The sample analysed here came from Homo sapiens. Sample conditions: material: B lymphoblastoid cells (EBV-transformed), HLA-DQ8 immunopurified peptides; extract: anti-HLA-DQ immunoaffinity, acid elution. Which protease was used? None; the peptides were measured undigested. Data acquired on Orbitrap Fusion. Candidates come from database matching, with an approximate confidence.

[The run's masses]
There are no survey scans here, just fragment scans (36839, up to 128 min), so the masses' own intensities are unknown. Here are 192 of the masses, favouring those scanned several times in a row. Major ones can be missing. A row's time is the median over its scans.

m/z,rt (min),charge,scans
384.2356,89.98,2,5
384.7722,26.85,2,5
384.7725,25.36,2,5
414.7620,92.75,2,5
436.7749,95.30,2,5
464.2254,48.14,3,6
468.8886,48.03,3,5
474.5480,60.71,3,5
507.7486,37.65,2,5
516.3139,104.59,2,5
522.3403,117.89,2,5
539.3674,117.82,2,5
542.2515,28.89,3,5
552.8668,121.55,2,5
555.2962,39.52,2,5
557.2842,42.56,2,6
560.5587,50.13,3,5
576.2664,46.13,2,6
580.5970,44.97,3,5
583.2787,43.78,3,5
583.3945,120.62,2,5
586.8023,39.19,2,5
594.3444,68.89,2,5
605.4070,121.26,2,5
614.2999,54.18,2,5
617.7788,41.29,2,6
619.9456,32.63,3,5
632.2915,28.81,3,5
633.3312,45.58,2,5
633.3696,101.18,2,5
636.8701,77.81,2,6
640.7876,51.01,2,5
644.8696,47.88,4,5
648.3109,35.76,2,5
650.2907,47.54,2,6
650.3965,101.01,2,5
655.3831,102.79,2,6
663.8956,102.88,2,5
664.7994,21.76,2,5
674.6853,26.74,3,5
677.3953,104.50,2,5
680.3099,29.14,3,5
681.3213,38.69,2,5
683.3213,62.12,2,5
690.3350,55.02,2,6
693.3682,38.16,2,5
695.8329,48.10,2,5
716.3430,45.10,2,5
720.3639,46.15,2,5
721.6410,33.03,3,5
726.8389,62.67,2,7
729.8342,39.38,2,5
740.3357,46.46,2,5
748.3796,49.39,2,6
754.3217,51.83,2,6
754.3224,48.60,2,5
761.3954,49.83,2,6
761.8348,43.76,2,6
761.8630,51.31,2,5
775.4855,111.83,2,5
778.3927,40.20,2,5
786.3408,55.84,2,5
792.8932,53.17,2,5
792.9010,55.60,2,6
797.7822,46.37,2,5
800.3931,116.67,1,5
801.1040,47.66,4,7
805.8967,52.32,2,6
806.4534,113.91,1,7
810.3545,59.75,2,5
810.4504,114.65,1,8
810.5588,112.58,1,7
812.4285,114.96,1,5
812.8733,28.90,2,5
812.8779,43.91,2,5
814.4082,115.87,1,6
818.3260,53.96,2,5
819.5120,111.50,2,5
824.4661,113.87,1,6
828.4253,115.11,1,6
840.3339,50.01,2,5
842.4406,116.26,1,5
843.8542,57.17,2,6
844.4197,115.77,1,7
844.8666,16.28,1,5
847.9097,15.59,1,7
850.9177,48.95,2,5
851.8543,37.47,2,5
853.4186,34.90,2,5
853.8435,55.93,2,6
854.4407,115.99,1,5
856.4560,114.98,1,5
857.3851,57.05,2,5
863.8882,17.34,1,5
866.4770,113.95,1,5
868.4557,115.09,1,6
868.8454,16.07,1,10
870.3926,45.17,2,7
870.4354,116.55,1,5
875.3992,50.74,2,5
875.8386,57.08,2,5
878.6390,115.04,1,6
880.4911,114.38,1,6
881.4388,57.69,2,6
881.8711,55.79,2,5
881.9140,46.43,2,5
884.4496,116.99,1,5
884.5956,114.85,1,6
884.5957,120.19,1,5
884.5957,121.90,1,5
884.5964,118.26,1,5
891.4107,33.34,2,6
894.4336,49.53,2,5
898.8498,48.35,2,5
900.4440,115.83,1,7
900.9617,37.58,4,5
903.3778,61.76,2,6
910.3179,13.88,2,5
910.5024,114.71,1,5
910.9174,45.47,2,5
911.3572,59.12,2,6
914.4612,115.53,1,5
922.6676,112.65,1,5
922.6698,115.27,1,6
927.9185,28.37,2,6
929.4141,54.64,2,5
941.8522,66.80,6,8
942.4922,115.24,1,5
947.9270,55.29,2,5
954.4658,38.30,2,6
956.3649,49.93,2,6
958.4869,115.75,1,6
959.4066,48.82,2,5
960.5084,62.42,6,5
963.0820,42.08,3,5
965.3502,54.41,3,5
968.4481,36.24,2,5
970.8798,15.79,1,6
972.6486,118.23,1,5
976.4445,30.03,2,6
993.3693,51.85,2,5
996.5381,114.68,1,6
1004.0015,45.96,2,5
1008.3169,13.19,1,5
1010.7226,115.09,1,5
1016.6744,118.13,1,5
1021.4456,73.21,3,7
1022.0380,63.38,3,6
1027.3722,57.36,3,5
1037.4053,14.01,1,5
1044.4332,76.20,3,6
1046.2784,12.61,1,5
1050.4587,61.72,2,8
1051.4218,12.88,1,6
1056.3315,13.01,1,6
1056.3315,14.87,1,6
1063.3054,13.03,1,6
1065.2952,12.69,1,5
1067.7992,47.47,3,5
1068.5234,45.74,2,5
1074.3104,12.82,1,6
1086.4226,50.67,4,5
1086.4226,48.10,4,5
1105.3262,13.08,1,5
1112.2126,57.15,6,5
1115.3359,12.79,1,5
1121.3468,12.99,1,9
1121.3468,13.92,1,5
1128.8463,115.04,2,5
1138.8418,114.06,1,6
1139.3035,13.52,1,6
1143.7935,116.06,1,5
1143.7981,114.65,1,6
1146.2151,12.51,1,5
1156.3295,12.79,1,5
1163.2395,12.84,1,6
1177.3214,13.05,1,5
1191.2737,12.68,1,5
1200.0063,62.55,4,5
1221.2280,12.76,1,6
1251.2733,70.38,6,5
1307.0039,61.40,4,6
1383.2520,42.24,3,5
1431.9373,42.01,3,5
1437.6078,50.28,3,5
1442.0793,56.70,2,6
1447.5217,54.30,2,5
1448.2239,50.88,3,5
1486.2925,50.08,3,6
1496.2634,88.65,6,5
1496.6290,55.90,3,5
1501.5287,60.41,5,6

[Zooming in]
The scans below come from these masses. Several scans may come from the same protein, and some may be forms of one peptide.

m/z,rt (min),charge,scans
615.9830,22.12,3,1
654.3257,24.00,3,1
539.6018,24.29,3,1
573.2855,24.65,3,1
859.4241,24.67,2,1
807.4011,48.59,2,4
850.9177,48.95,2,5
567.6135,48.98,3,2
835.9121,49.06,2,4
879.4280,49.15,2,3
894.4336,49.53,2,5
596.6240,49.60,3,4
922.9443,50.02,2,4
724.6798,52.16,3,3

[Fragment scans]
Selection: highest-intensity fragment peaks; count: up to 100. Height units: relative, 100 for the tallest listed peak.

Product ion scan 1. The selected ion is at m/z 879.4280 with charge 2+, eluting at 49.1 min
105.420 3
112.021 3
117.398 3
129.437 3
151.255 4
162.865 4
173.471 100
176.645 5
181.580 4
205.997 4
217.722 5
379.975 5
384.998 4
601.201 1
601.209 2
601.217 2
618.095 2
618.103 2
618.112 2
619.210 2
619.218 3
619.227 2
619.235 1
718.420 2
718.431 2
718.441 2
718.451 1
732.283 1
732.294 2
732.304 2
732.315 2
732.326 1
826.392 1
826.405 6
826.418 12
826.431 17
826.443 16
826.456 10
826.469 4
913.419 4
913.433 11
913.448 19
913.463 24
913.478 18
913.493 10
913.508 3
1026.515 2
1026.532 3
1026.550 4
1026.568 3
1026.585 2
Top hit: SGEETDLISPPQEEVK - fairly high
What each peak is: {"y7": 826.431, "y8": 913.463, "y9": 1026.550, "b6": 619.218, "b7": 732.304, "b6-H2O": 601.209}

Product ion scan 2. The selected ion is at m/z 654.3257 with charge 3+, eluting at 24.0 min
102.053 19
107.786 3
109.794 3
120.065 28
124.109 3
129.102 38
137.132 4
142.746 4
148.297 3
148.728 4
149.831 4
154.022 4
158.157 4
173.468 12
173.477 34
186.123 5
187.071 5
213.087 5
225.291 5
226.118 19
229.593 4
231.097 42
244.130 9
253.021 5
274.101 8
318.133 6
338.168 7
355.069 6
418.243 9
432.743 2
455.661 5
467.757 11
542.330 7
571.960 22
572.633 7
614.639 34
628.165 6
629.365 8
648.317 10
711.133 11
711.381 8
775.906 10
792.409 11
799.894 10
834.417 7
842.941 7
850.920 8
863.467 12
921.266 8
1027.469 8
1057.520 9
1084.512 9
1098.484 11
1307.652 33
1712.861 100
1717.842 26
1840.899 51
Top hit: DKGKLSPHAFKTESGEET - fairly high
What each peak is: {"y1": 120.065, "y9": 1027.469, "y10": 1098.484, "y16": 1717.842, "b2": 244.130, "b5": 542.330, "b6": 629.365, "b8": 863.467, "b9^2+": 467.757, "b15^2+": 792.409, "b16": 1712.861, "y1-H2O": 102.053, "y2-H2O": 231.097, "y16-NH3^2+": 850.920, "b2-H2O": 226.118, "b13-H2O^2+": 711.381, "prec-H2O^3+": 648.317, "int. KG": 186.123, "int. GE": 187.071, "int. ESG": 274.101}

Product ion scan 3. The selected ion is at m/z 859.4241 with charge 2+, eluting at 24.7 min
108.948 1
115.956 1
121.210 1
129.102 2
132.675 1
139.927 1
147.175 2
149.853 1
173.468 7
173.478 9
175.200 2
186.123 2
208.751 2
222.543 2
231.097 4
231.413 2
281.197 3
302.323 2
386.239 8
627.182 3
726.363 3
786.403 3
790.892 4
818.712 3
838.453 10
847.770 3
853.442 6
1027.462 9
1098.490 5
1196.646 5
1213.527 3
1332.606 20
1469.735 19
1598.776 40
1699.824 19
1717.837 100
Compared with scan 2, this peptide measures about 243.12 Da lighter. Recurring here: scan 2's y9 and y10. Moved by the same mass: that scan's b6 to 386.239 (b4 here), b16 to 1469.735 (b14 here).
Top hit: GKLSPHAFKTESGEET - high
What each peak is: {"y9": 1027.462, "y10": 1098.490, "y12": 1332.606, "b2": 186.123, "b4": 386.239, "b8": 838.453, "b11": 1196.646, "b14": 1469.735, "b15": 1598.776, "y2-H2O": 231.097, "b3-H2O": 281.197, "b14-H2O^2+": 726.363, "b15-H2O^2+": 790.892, "prec": 1717.837}

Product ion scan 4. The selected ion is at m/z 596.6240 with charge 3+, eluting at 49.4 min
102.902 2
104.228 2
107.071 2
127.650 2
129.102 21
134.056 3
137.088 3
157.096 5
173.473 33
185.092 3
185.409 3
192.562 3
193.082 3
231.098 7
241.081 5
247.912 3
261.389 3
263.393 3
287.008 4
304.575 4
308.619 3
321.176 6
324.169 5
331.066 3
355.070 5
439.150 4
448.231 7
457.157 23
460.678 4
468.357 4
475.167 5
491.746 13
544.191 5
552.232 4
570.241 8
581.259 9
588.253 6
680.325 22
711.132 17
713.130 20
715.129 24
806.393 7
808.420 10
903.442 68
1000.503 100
Top hit: EETDLISPPQEEVKSS - fairly high
What each peak is: {"y2": 193.082, "y3": 321.176, "y7": 806.393, "y8": 903.442, "y9": 1000.503, "b4": 475.167, "b5": 588.253, "y9-H2O^2+": 491.746, "b2-H2O": 241.081, "b4-H2O": 457.157, "b5-H2O": 570.241, "a2": 231.098, "int. SP-CO": 157.096, "int. SP": 185.092, "int. PPQEE": 581.259, "int. PPQEEV": 680.325}

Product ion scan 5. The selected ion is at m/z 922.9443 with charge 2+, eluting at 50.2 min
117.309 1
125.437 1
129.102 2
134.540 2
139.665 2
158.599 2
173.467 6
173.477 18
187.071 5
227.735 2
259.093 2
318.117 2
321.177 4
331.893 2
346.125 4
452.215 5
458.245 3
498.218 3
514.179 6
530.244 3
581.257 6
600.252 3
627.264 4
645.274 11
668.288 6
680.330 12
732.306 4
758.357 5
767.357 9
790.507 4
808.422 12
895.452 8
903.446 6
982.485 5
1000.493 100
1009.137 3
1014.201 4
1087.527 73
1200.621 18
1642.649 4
Compared with scan 4, this peptide measures about 57.02 Da heavier. Recurring here: scan 4's y3, y8 and y9. Moved by the same mass: that scan's b5 to 645.274 (b6 here).
Top hit: GEETDLISPPQEEVKSS - fairly high
What each peak is: {"y3": 321.177, "y8": 903.446, "y9": 1000.493, "y10": 1087.527, "y11": 1200.621, "b2": 187.071, "b6": 645.274, "b7": 758.357, "y9-H2O": 982.485, "b5-H2O": 514.179, "b6-H2O": 627.264, "int. EE": 259.093, "int. ETD": 346.125, "int. PPQE": 452.215, "int. PPQEE": 581.257, "int. PPQEEV": 680.330}

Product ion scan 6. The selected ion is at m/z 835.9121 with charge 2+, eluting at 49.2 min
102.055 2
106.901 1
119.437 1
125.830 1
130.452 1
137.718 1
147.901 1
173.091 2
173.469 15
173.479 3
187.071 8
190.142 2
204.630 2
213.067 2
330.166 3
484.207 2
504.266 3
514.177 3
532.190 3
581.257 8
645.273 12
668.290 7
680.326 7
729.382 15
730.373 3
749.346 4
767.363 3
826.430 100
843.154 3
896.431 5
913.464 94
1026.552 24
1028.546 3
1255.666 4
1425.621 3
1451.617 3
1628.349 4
Against scan 1, the neutral mass is about 87.03 Da lighter. Shared peaks include scan 1's y7, y8 and y9. Shifted by that mass: scan 1's b6 to 532.190 (b5 here), b7 to 645.273 (b6 here).
Top hit: GEETDLISPPQEEVK - high
What each peak is: {"y4": 504.266, "y6": 729.382, "y7": 826.430, "y8": 913.464, "y9": 1026.552, "b2": 187.071, "b5": 532.190, "b6": 645.273, "y8-NH3": 896.431, "b5-H2O": 514.177, "int. TDL": 330.166, "int. PQEE": 484.207, "int. PPQEE": 581.257, "int. PPQEEV": 680.326, "imm(E)": 102.055}

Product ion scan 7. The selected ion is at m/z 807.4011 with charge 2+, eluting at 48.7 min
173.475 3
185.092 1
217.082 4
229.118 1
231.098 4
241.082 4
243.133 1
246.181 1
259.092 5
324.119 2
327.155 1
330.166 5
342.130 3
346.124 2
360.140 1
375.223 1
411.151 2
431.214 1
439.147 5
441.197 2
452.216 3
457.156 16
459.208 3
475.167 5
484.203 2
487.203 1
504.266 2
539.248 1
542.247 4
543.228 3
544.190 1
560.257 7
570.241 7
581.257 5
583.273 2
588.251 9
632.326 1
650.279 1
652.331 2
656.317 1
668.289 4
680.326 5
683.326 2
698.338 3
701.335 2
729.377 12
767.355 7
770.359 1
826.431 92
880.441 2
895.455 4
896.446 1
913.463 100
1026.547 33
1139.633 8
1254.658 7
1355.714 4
Relative to scan 6, this peptide measures about 57.02 Da lighter. Recurring here: that scan's y4, y6, y7, y8 and y9. Shifted by that mass: scan 6's b5 to 475.167 (b4 here), b6 to 588.251 (b5 here).
Top hit: EETDLISPPQEEVK - high
What each peak is: {"y2": 246.181, "y3": 375.223, "y4": 504.266, "y5": 632.326, "y6": 729.377, "y7": 826.431, "y8": 913.463, "y9": 1026.547, "y10": 1139.633, "y11": 1254.658, "y12": 1355.714, "b2": 259.092, "b3": 360.140, "b4": 475.167, "b5": 588.251, "b6": 701.335, "y8-H2O": 895.455, "b2-H2O": 241.082, "b3-H2O": 342.130, "b4-H2O": 457.156, "b5-H2O": 570.241, "b6-H2O": 683.326, "b7-H2O": 770.359, "a2": 231.098, "a5": 560.257, "int. SP": 185.092, "int. TD": 217.082, "int. DL": 229.118, "int. TDL": 330.166, "int. ETD": 346.124, "int. PPQE": 452.216, "int. ETDL": 459.208, "int. PQEE": 484.203, "int. PPQEE": 581.257, "int. PQEEV": 583.273, "int. PPQEEV": 680.326}

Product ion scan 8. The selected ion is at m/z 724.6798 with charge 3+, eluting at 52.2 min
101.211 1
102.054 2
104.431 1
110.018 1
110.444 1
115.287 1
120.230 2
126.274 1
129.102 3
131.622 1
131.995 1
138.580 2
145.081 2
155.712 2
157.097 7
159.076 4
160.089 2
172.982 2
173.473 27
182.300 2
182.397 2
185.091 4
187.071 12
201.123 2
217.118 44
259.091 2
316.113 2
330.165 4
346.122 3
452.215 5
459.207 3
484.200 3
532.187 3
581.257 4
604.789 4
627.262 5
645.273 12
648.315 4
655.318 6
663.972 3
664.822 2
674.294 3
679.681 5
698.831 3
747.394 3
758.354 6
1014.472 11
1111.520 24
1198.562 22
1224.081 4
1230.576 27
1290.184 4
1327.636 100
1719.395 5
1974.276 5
Relative to scan 5, this peptide measures about 327.14 Da heavier. Shared peaks include scan 5's b2, b6 and b7. Shifted by that mass: that scan's y3 to 648.315 (y6 here), y8 to 1230.576 (y11 here), y9 to 1327.636 (y12 here).
Top hit: GEETDLISPPQEEVKSSEPT - high
What each peak is: {"y2": 217.118, "y6": 648.315, "y7": 747.394, "y11": 1230.576, "y12": 1327.636, "b2": 187.071, "b3": 316.113, "b5": 532.187, "b6": 645.273, "b7": 758.354, "y1-H2O": 102.054, "y12-H2O^2+": 655.318, "y13-H2O^2+": 698.831, "b6-H2O": 627.262, "a2": 159.076, "int. SP-CO": 157.097, "int. SP": 185.091, "int. IS": 201.123, "int. EE": 259.091, "int. TDL": 330.165, "int. ETD": 346.122, "int. PPQE": 452.215, "int. ETDL": 459.207, "int. PQEE": 484.200, "int. PPQEE": 581.257}

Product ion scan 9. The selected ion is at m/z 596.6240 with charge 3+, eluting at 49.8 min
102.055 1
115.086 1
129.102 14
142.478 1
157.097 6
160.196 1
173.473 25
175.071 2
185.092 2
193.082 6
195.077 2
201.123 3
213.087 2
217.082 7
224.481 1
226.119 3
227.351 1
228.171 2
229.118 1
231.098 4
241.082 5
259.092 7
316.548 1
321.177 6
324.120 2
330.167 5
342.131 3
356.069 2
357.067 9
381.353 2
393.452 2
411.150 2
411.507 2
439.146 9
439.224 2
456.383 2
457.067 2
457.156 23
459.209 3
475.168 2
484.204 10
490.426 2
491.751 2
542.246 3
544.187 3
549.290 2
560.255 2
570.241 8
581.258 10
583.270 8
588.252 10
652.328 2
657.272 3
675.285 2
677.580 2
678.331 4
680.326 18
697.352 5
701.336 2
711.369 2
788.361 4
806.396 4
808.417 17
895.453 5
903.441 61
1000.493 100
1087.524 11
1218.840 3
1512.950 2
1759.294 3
The same precursor as scan 4 and at about the same time. The peaks in common include that scan's b4, b5, y2, y3, y7, y8 and y9.
Top hit: EETDLISPPQEEVKSS - high
What each peak is: {"y2": 193.082, "y3": 321.177, "y5": 549.290, "y6": 678.331, "y7": 806.396, "y8": 903.441, "y9": 1000.493, "y10": 1087.524, "b2": 259.092, "b4": 475.168, "b5": 588.252, "b6": 701.336, "b7": 788.361, "y2-H2O": 175.071, "y9-H2O^2+": 491.751, "b2-H2O": 241.082, "b3-H2O": 342.131, "b4-H2O": 457.156, "b5-H2O": 570.241, "a1": 102.055, "a2": 231.098, "a5": 560.255, "int. SP-CO": 157.097, "int. SP": 185.092, "int. IS": 201.123, "int. TD": 217.082, "int. PQ": 226.119, "int. VK": 228.171, "int. DL": 229.118, "int. TDL": 330.167, "int. ETDL": 459.209, "int. PQEE": 484.204, "int. PPQEE": 581.258, "int. PQEEV": 583.270, "int. PPQEEV": 680.326, "int. PQEEVK": 711.369}

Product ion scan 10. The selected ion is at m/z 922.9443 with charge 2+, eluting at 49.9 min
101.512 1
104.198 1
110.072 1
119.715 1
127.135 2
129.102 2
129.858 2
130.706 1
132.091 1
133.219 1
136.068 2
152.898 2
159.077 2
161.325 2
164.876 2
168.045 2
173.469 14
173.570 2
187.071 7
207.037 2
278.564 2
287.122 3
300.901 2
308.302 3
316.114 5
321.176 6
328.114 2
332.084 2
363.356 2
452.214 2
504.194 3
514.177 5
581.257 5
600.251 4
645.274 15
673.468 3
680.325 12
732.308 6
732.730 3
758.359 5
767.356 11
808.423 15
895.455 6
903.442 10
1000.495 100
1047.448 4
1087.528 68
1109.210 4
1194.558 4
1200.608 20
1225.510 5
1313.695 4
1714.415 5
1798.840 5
Same precursor as scan 5 and at about the same time. The peaks in common include scan 5's b2, b6, b7, y3, y8, y9, y10 and y11.
Top hit: GEETDLISPPQEEVKSS - high
What each peak is: {"y3": 321.176, "y8": 903.442, "y9": 1000.495, "y10": 1087.528, "y11": 1200.608, "y12": 1313.695, "b2": 187.071, "b3": 316.114, "b6": 645.274, "b7": 758.359, "b5-H2O": 514.177, "a2": 159.077, "int. PPQE": 452.214, "int. PPQEE": 581.257, "int. PPQEEV": 680.325}

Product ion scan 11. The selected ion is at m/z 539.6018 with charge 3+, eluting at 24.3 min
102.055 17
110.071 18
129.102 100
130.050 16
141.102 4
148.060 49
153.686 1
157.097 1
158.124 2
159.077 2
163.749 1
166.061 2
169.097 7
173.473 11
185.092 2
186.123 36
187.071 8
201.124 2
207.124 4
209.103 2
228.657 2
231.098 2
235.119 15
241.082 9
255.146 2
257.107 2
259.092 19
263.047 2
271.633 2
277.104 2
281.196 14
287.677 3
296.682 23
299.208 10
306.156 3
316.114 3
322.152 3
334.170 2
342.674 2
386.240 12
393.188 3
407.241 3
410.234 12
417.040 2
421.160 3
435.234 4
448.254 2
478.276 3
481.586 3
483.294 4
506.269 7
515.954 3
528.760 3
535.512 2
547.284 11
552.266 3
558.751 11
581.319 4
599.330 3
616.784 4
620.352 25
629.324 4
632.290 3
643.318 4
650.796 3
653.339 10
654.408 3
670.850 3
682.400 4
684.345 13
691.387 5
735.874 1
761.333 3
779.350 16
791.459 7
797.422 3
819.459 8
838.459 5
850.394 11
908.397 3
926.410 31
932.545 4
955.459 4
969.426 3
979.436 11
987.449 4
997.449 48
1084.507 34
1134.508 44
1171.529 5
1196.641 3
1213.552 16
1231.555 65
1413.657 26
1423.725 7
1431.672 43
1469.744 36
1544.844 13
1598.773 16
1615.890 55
Relative to scan 3, this peptide measures about 101.05 Da lighter. The peaks in common include scan 3's b2, b4, b8, b11 and b14. Shifted by that mass: that scan's y9 to 926.410 (y8 here), y10 to 997.449 (y9 here), y12 to 1231.555 (y11 here).
Top hit: GKLSPHAFKTESGEE - high
What each peak is: {"y1": 148.060, "y2": 277.104, "y4": 421.160, "y7": 779.350, "y8": 926.410, "y9": 997.449, "y10": 1134.508, "y11": 1231.555, "y13": 1431.672, "b2": 186.123, "b3": 299.208, "b4": 386.240, "b5": 483.294, "b6": 620.352, "b7": 691.387, "b8": 838.459, "b11": 1196.641, "b13^2+": 670.850, "b14": 1469.744, "y1-H2O": 130.050, "y2-H2O": 259.092, "y3-H2O": 316.114, "y7-H2O": 761.333, "y8-H2O": 908.397, "y9-H2O": 979.436, "y10-H2O^2+": 558.751, "y11-H2O": 1213.552, "y12-H2O^2+": 650.796, "y13-H2O": 1413.657, "b2-NH3": 169.097, "b3-H2O": 281.196, "b3-H2O^2+": 141.102, "int. SP-CO": 157.097, "int. GE-CO": 159.077, "int. SP": 185.092, "int. GE": 187.071, "int. LS": 201.124, "int. PH-CO": 207.124, "int. HA": 209.103, "int. TE": 231.098, "int. PH": 235.119, "int. PHA": 306.156, "int. SPH": 322.152, "int. SPHA": 393.188, "int. LSPH": 435.234, "int. AFKT": 448.254, "int. PHAFK": 581.319, "imm(E)": 102.055, "imm(H)": 110.071}
Likely also present: AGQRLGVHLHTEARA (3+, m/z 539.30): y5 547.284, b7 682.400, y6 684.345, y7 797.422, b8 819.459, b9 932.545, y14 1544.844

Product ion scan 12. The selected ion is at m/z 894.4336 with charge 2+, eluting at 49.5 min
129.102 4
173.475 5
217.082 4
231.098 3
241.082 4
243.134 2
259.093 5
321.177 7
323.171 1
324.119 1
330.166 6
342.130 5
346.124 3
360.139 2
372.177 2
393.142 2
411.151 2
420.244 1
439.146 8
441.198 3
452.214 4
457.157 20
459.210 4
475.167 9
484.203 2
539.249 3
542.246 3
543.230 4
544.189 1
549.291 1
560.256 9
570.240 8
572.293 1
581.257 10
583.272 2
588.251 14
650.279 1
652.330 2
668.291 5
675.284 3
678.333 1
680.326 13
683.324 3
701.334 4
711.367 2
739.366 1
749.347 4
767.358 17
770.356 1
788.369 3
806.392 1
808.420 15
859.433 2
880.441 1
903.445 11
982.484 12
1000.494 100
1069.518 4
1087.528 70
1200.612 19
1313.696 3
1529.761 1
Same neutral mass as scan 4, in a different charge state and at about the same time. Shared peaks include that scan's b4, b5, y3, y7, y8 and y9.
Top hit: EETDLISPPQEEVKSS - high
What each peak is: {"y3": 321.177, "y4": 420.244, "y5": 549.291, "y6": 678.333, "y7": 806.392, "y8": 903.445, "y9": 1000.494, "y10": 1087.528, "y11": 1200.612, "y12": 1313.696, "y14": 1529.761, "b2": 259.093, "b3": 360.139, "b4": 475.167, "b5": 588.251, "b6": 701.334, "b7": 788.369, "b9": 982.484, "y10-H2O": 1069.518, "b2-H2O": 241.082, "b3-H2O": 342.130, "b4-H2O": 457.157, "b5-H2O": 570.240, "b6-H2O": 683.324, "b7-H2O": 770.356, "a2": 231.098, "a5": 560.256, "int. TD": 217.082, "int. PPQ": 323.171, "int. TDL": 330.166, "int. ETD": 346.124, "int. PPQE": 452.214, "int. ETDL": 459.210, "int. PQEE": 484.203, "int. PPQEE": 581.257, "int. PQEEV": 583.272, "int. PPQEEV": 680.326, "int. PQEEVK": 711.367}

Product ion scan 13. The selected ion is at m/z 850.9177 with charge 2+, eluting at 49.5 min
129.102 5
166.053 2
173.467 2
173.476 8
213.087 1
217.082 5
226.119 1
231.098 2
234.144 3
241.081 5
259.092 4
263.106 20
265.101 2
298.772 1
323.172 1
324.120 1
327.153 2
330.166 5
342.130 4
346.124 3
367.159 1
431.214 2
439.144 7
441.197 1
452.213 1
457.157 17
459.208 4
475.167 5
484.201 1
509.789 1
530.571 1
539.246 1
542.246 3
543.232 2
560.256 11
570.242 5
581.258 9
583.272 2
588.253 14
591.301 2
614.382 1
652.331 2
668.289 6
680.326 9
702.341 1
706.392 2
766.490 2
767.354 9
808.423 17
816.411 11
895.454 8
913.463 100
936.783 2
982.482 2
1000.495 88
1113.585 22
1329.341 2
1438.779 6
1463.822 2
Relative to scan 4, the neutral mass is about 87.03 Da lighter. Recurring here: scan 4's b4 and b5. Shifted by that mass: that scan's y3 to 234.144 (y2 here), y8 to 816.411 (y7 here), y9 to 913.463 (y8 here).
Top hit: EETDLISPPQEEVKS - high
What each peak is: {"y2": 234.144, "y5": 591.301, "y7": 816.411, "y8": 913.463, "y9": 1000.495, "y10": 1113.585, "b2": 259.092, "b4": 475.167, "b5": 588.253, "b9": 982.482, "y8-H2O": 895.454, "b2-H2O": 241.081, "b3-H2O": 342.130, "b4-H2O": 457.157, "b5-H2O": 570.242, "a2": 231.098, "a5": 560.256, "int. TD": 217.082, "int. PQ": 226.119, "int. PPQ": 323.172, "int. TDL": 330.166, "int. ETD": 346.124, "int. PPQE": 452.213, "int. ETDL": 459.208, "int. PQEE": 484.201, "int. PPQEE": 581.258, "int. PQEEV": 583.272, "int. PPQEEV": 680.326}

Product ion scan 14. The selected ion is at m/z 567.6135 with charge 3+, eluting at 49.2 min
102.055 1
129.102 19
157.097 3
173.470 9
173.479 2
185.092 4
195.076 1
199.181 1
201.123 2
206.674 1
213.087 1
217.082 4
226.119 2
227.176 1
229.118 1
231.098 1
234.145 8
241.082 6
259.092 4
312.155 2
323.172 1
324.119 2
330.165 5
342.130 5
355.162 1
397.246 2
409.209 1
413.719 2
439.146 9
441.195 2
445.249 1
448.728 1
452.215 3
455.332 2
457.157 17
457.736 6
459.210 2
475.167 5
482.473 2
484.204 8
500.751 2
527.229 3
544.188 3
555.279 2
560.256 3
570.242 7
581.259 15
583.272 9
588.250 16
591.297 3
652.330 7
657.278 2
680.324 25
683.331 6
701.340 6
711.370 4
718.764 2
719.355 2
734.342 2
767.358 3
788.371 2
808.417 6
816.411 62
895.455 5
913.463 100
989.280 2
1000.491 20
Same neutral mass as scan 13, in a different charge state and at about the same time. Shared peaks include scan 13's b2, b4, b5, y2, y5, y7, y8 and y9.
Top hit: EETDLISPPQEEVKS - high
What each peak is: {"y2": 234.145, "y5": 591.297, "y6": 719.355, "y7": 816.411, "y8": 913.463, "y9": 1000.491, "y9^2+": 500.751, "b2": 259.092, "b4": 475.167, "b5": 588.250, "b6": 701.340, "b7": 788.371, "y8-H2O": 895.455, "y8-NH3^2+": 448.728, "b2-H2O": 241.082, "b3-H2O": 342.130, "b4-H2O": 457.157, "b5-H2O": 570.242, "b6-H2O": 683.331, "a1": 102.055, "a2": 231.098, "a5": 560.256, "int. SP-CO": 157.097, "int. SP": 185.092, "int. LI-CO": 199.181, "int. IS": 201.123, "int. TD": 217.082, "int. PQ": 226.119, "int. LI": 227.176, "int. DL": 229.118, "int. TDL-H2O": 312.155, "int. PPQ": 323.172, "int. TDL": 330.165, "int. PQE": 355.162, "int. PPQE": 452.215, "int. ETDL": 459.210, "int. PQEE": 484.204, "int. PPQEE": 581.259, "int. PQEEV": 583.272, "int. PPQEEV": 680.324, "int. PQEEVK": 711.370}

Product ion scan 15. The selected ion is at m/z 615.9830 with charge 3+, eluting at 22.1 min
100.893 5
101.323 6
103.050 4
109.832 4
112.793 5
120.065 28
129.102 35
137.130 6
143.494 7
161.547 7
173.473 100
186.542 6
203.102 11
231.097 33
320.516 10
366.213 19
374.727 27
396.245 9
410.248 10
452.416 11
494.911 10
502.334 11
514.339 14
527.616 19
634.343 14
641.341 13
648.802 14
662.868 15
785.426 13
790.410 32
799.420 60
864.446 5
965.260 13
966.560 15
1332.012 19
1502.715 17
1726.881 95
Against scan 2, the neutral mass is about 115.03 Da lighter. The peaks in common include that scan's y1. Moved by the same mass, divided by the ion's charge: that scan's b6 to 514.339 (b5 here), b9^2+ to 410.248 (b8^2+ here).
Top hit: KGKLSPHAFKTESGEET - fairly high
What each peak is: {"y1": 120.065, "b5": 514.339, "b7^2+": 374.727, "b8^2+": 410.248, "b9": 966.560, "b12^2+": 662.868, "b15^2+": 799.420, "b16": 1726.881, "y2-H2O": 231.097, "b7-NH3^2+": 366.213, "b15-H2O^2+": 790.410}

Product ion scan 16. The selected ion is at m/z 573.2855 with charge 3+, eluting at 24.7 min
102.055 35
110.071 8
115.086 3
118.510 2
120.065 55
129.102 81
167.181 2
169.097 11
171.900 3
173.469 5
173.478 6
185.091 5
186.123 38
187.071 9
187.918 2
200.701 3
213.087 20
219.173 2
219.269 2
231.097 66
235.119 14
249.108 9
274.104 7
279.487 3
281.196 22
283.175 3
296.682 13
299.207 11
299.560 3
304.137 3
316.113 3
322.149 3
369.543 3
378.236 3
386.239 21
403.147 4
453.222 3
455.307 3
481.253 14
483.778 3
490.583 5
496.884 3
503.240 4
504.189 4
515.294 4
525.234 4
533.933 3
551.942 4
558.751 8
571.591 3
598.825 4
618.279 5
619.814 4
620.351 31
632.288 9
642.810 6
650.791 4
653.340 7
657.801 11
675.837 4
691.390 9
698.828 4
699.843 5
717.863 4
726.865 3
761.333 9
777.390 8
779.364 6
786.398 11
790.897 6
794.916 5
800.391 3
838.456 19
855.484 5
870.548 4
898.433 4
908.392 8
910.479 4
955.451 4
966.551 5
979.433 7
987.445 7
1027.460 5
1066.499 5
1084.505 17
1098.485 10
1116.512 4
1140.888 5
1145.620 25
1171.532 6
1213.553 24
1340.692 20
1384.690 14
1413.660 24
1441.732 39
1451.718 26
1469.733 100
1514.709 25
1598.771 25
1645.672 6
Same neutral mass as scan 3, in a different charge state and at about the same time. The peaks in common include that scan's b2, b4, b8, b14, b15, y9 and y10.
Top hit: GKLSPHAFKTESGEET - high
What each peak is: {"y1": 120.065, "y2": 249.108, "y9": 1027.460, "y10": 1098.485, "y11^2+": 618.279, "b2": 186.123, "b3": 299.207, "b4": 386.239, "b6": 620.351, "b7": 691.390, "b8": 838.456, "b9": 966.551, "b9^2+": 483.778, "b11^2+": 598.825, "b13": 1340.692, "b14": 1469.733, "b15": 1598.771, "y1-H2O": 102.055, "y2-H2O": 231.097, "y5-H2O": 504.189, "y12-H2O^2+": 657.801, "y14-H2O": 1514.709, "b2-NH3": 169.097, "b3-H2O": 281.196, "b14-H2O": 1451.718, "b14-NH3^2+": 726.865, "a14": 1441.732, "int. SP": 185.091, "int. GE": 187.071, "int. PH": 235.119, "int. ESG": 274.104, "int. SPH-H2O": 304.137, "int. GEE": 316.113, "int. SPH": 322.149, "int. ESGE": 403.147, "int. PHAF": 453.222, "imm(H)": 110.071}

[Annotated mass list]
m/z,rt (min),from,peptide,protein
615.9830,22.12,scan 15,KGKLSPHAFKTESGEET,TGOLN2
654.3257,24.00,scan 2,DKGKLSPHAFKTESGEET,TGOLN2
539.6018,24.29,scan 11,GKLSPHAFKTESGEE,TGOLN2
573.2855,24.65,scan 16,GKLSPHAFKTESGEET,TGOLN2
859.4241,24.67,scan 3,GKLSPHAFKTESGEET,TGOLN2
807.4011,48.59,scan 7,EETDLISPPQEEVK,TGOLN2
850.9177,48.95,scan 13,EETDLISPPQEEVKS,TGOLN2
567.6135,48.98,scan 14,EETDLISPPQEEVKS,TGOLN2
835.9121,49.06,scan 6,GEETDLISPPQEEVK,TGOLN2
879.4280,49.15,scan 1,SGEETDLISPPQEEVK,TGOLN2
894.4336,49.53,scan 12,EETDLISPPQEEVKSS,TGOLN2
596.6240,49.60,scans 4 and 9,EETDLISPPQEEVKSS,TGOLN2
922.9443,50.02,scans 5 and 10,GEETDLISPPQEEVKSS,TGOLN2
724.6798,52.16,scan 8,GEETDLISPPQEEVKSSEPT,TGOLN2

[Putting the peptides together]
- Scans 1, 2, 3, 4, 5, 6, 7, 8, 9, 10, 11, 12, 13, 14, 15 and 16: 11 peptides of Trans-Golgi network integral membrane protein 2 (TGOLN2, O43493). These scans cover residues 285-318 of its 437 residues.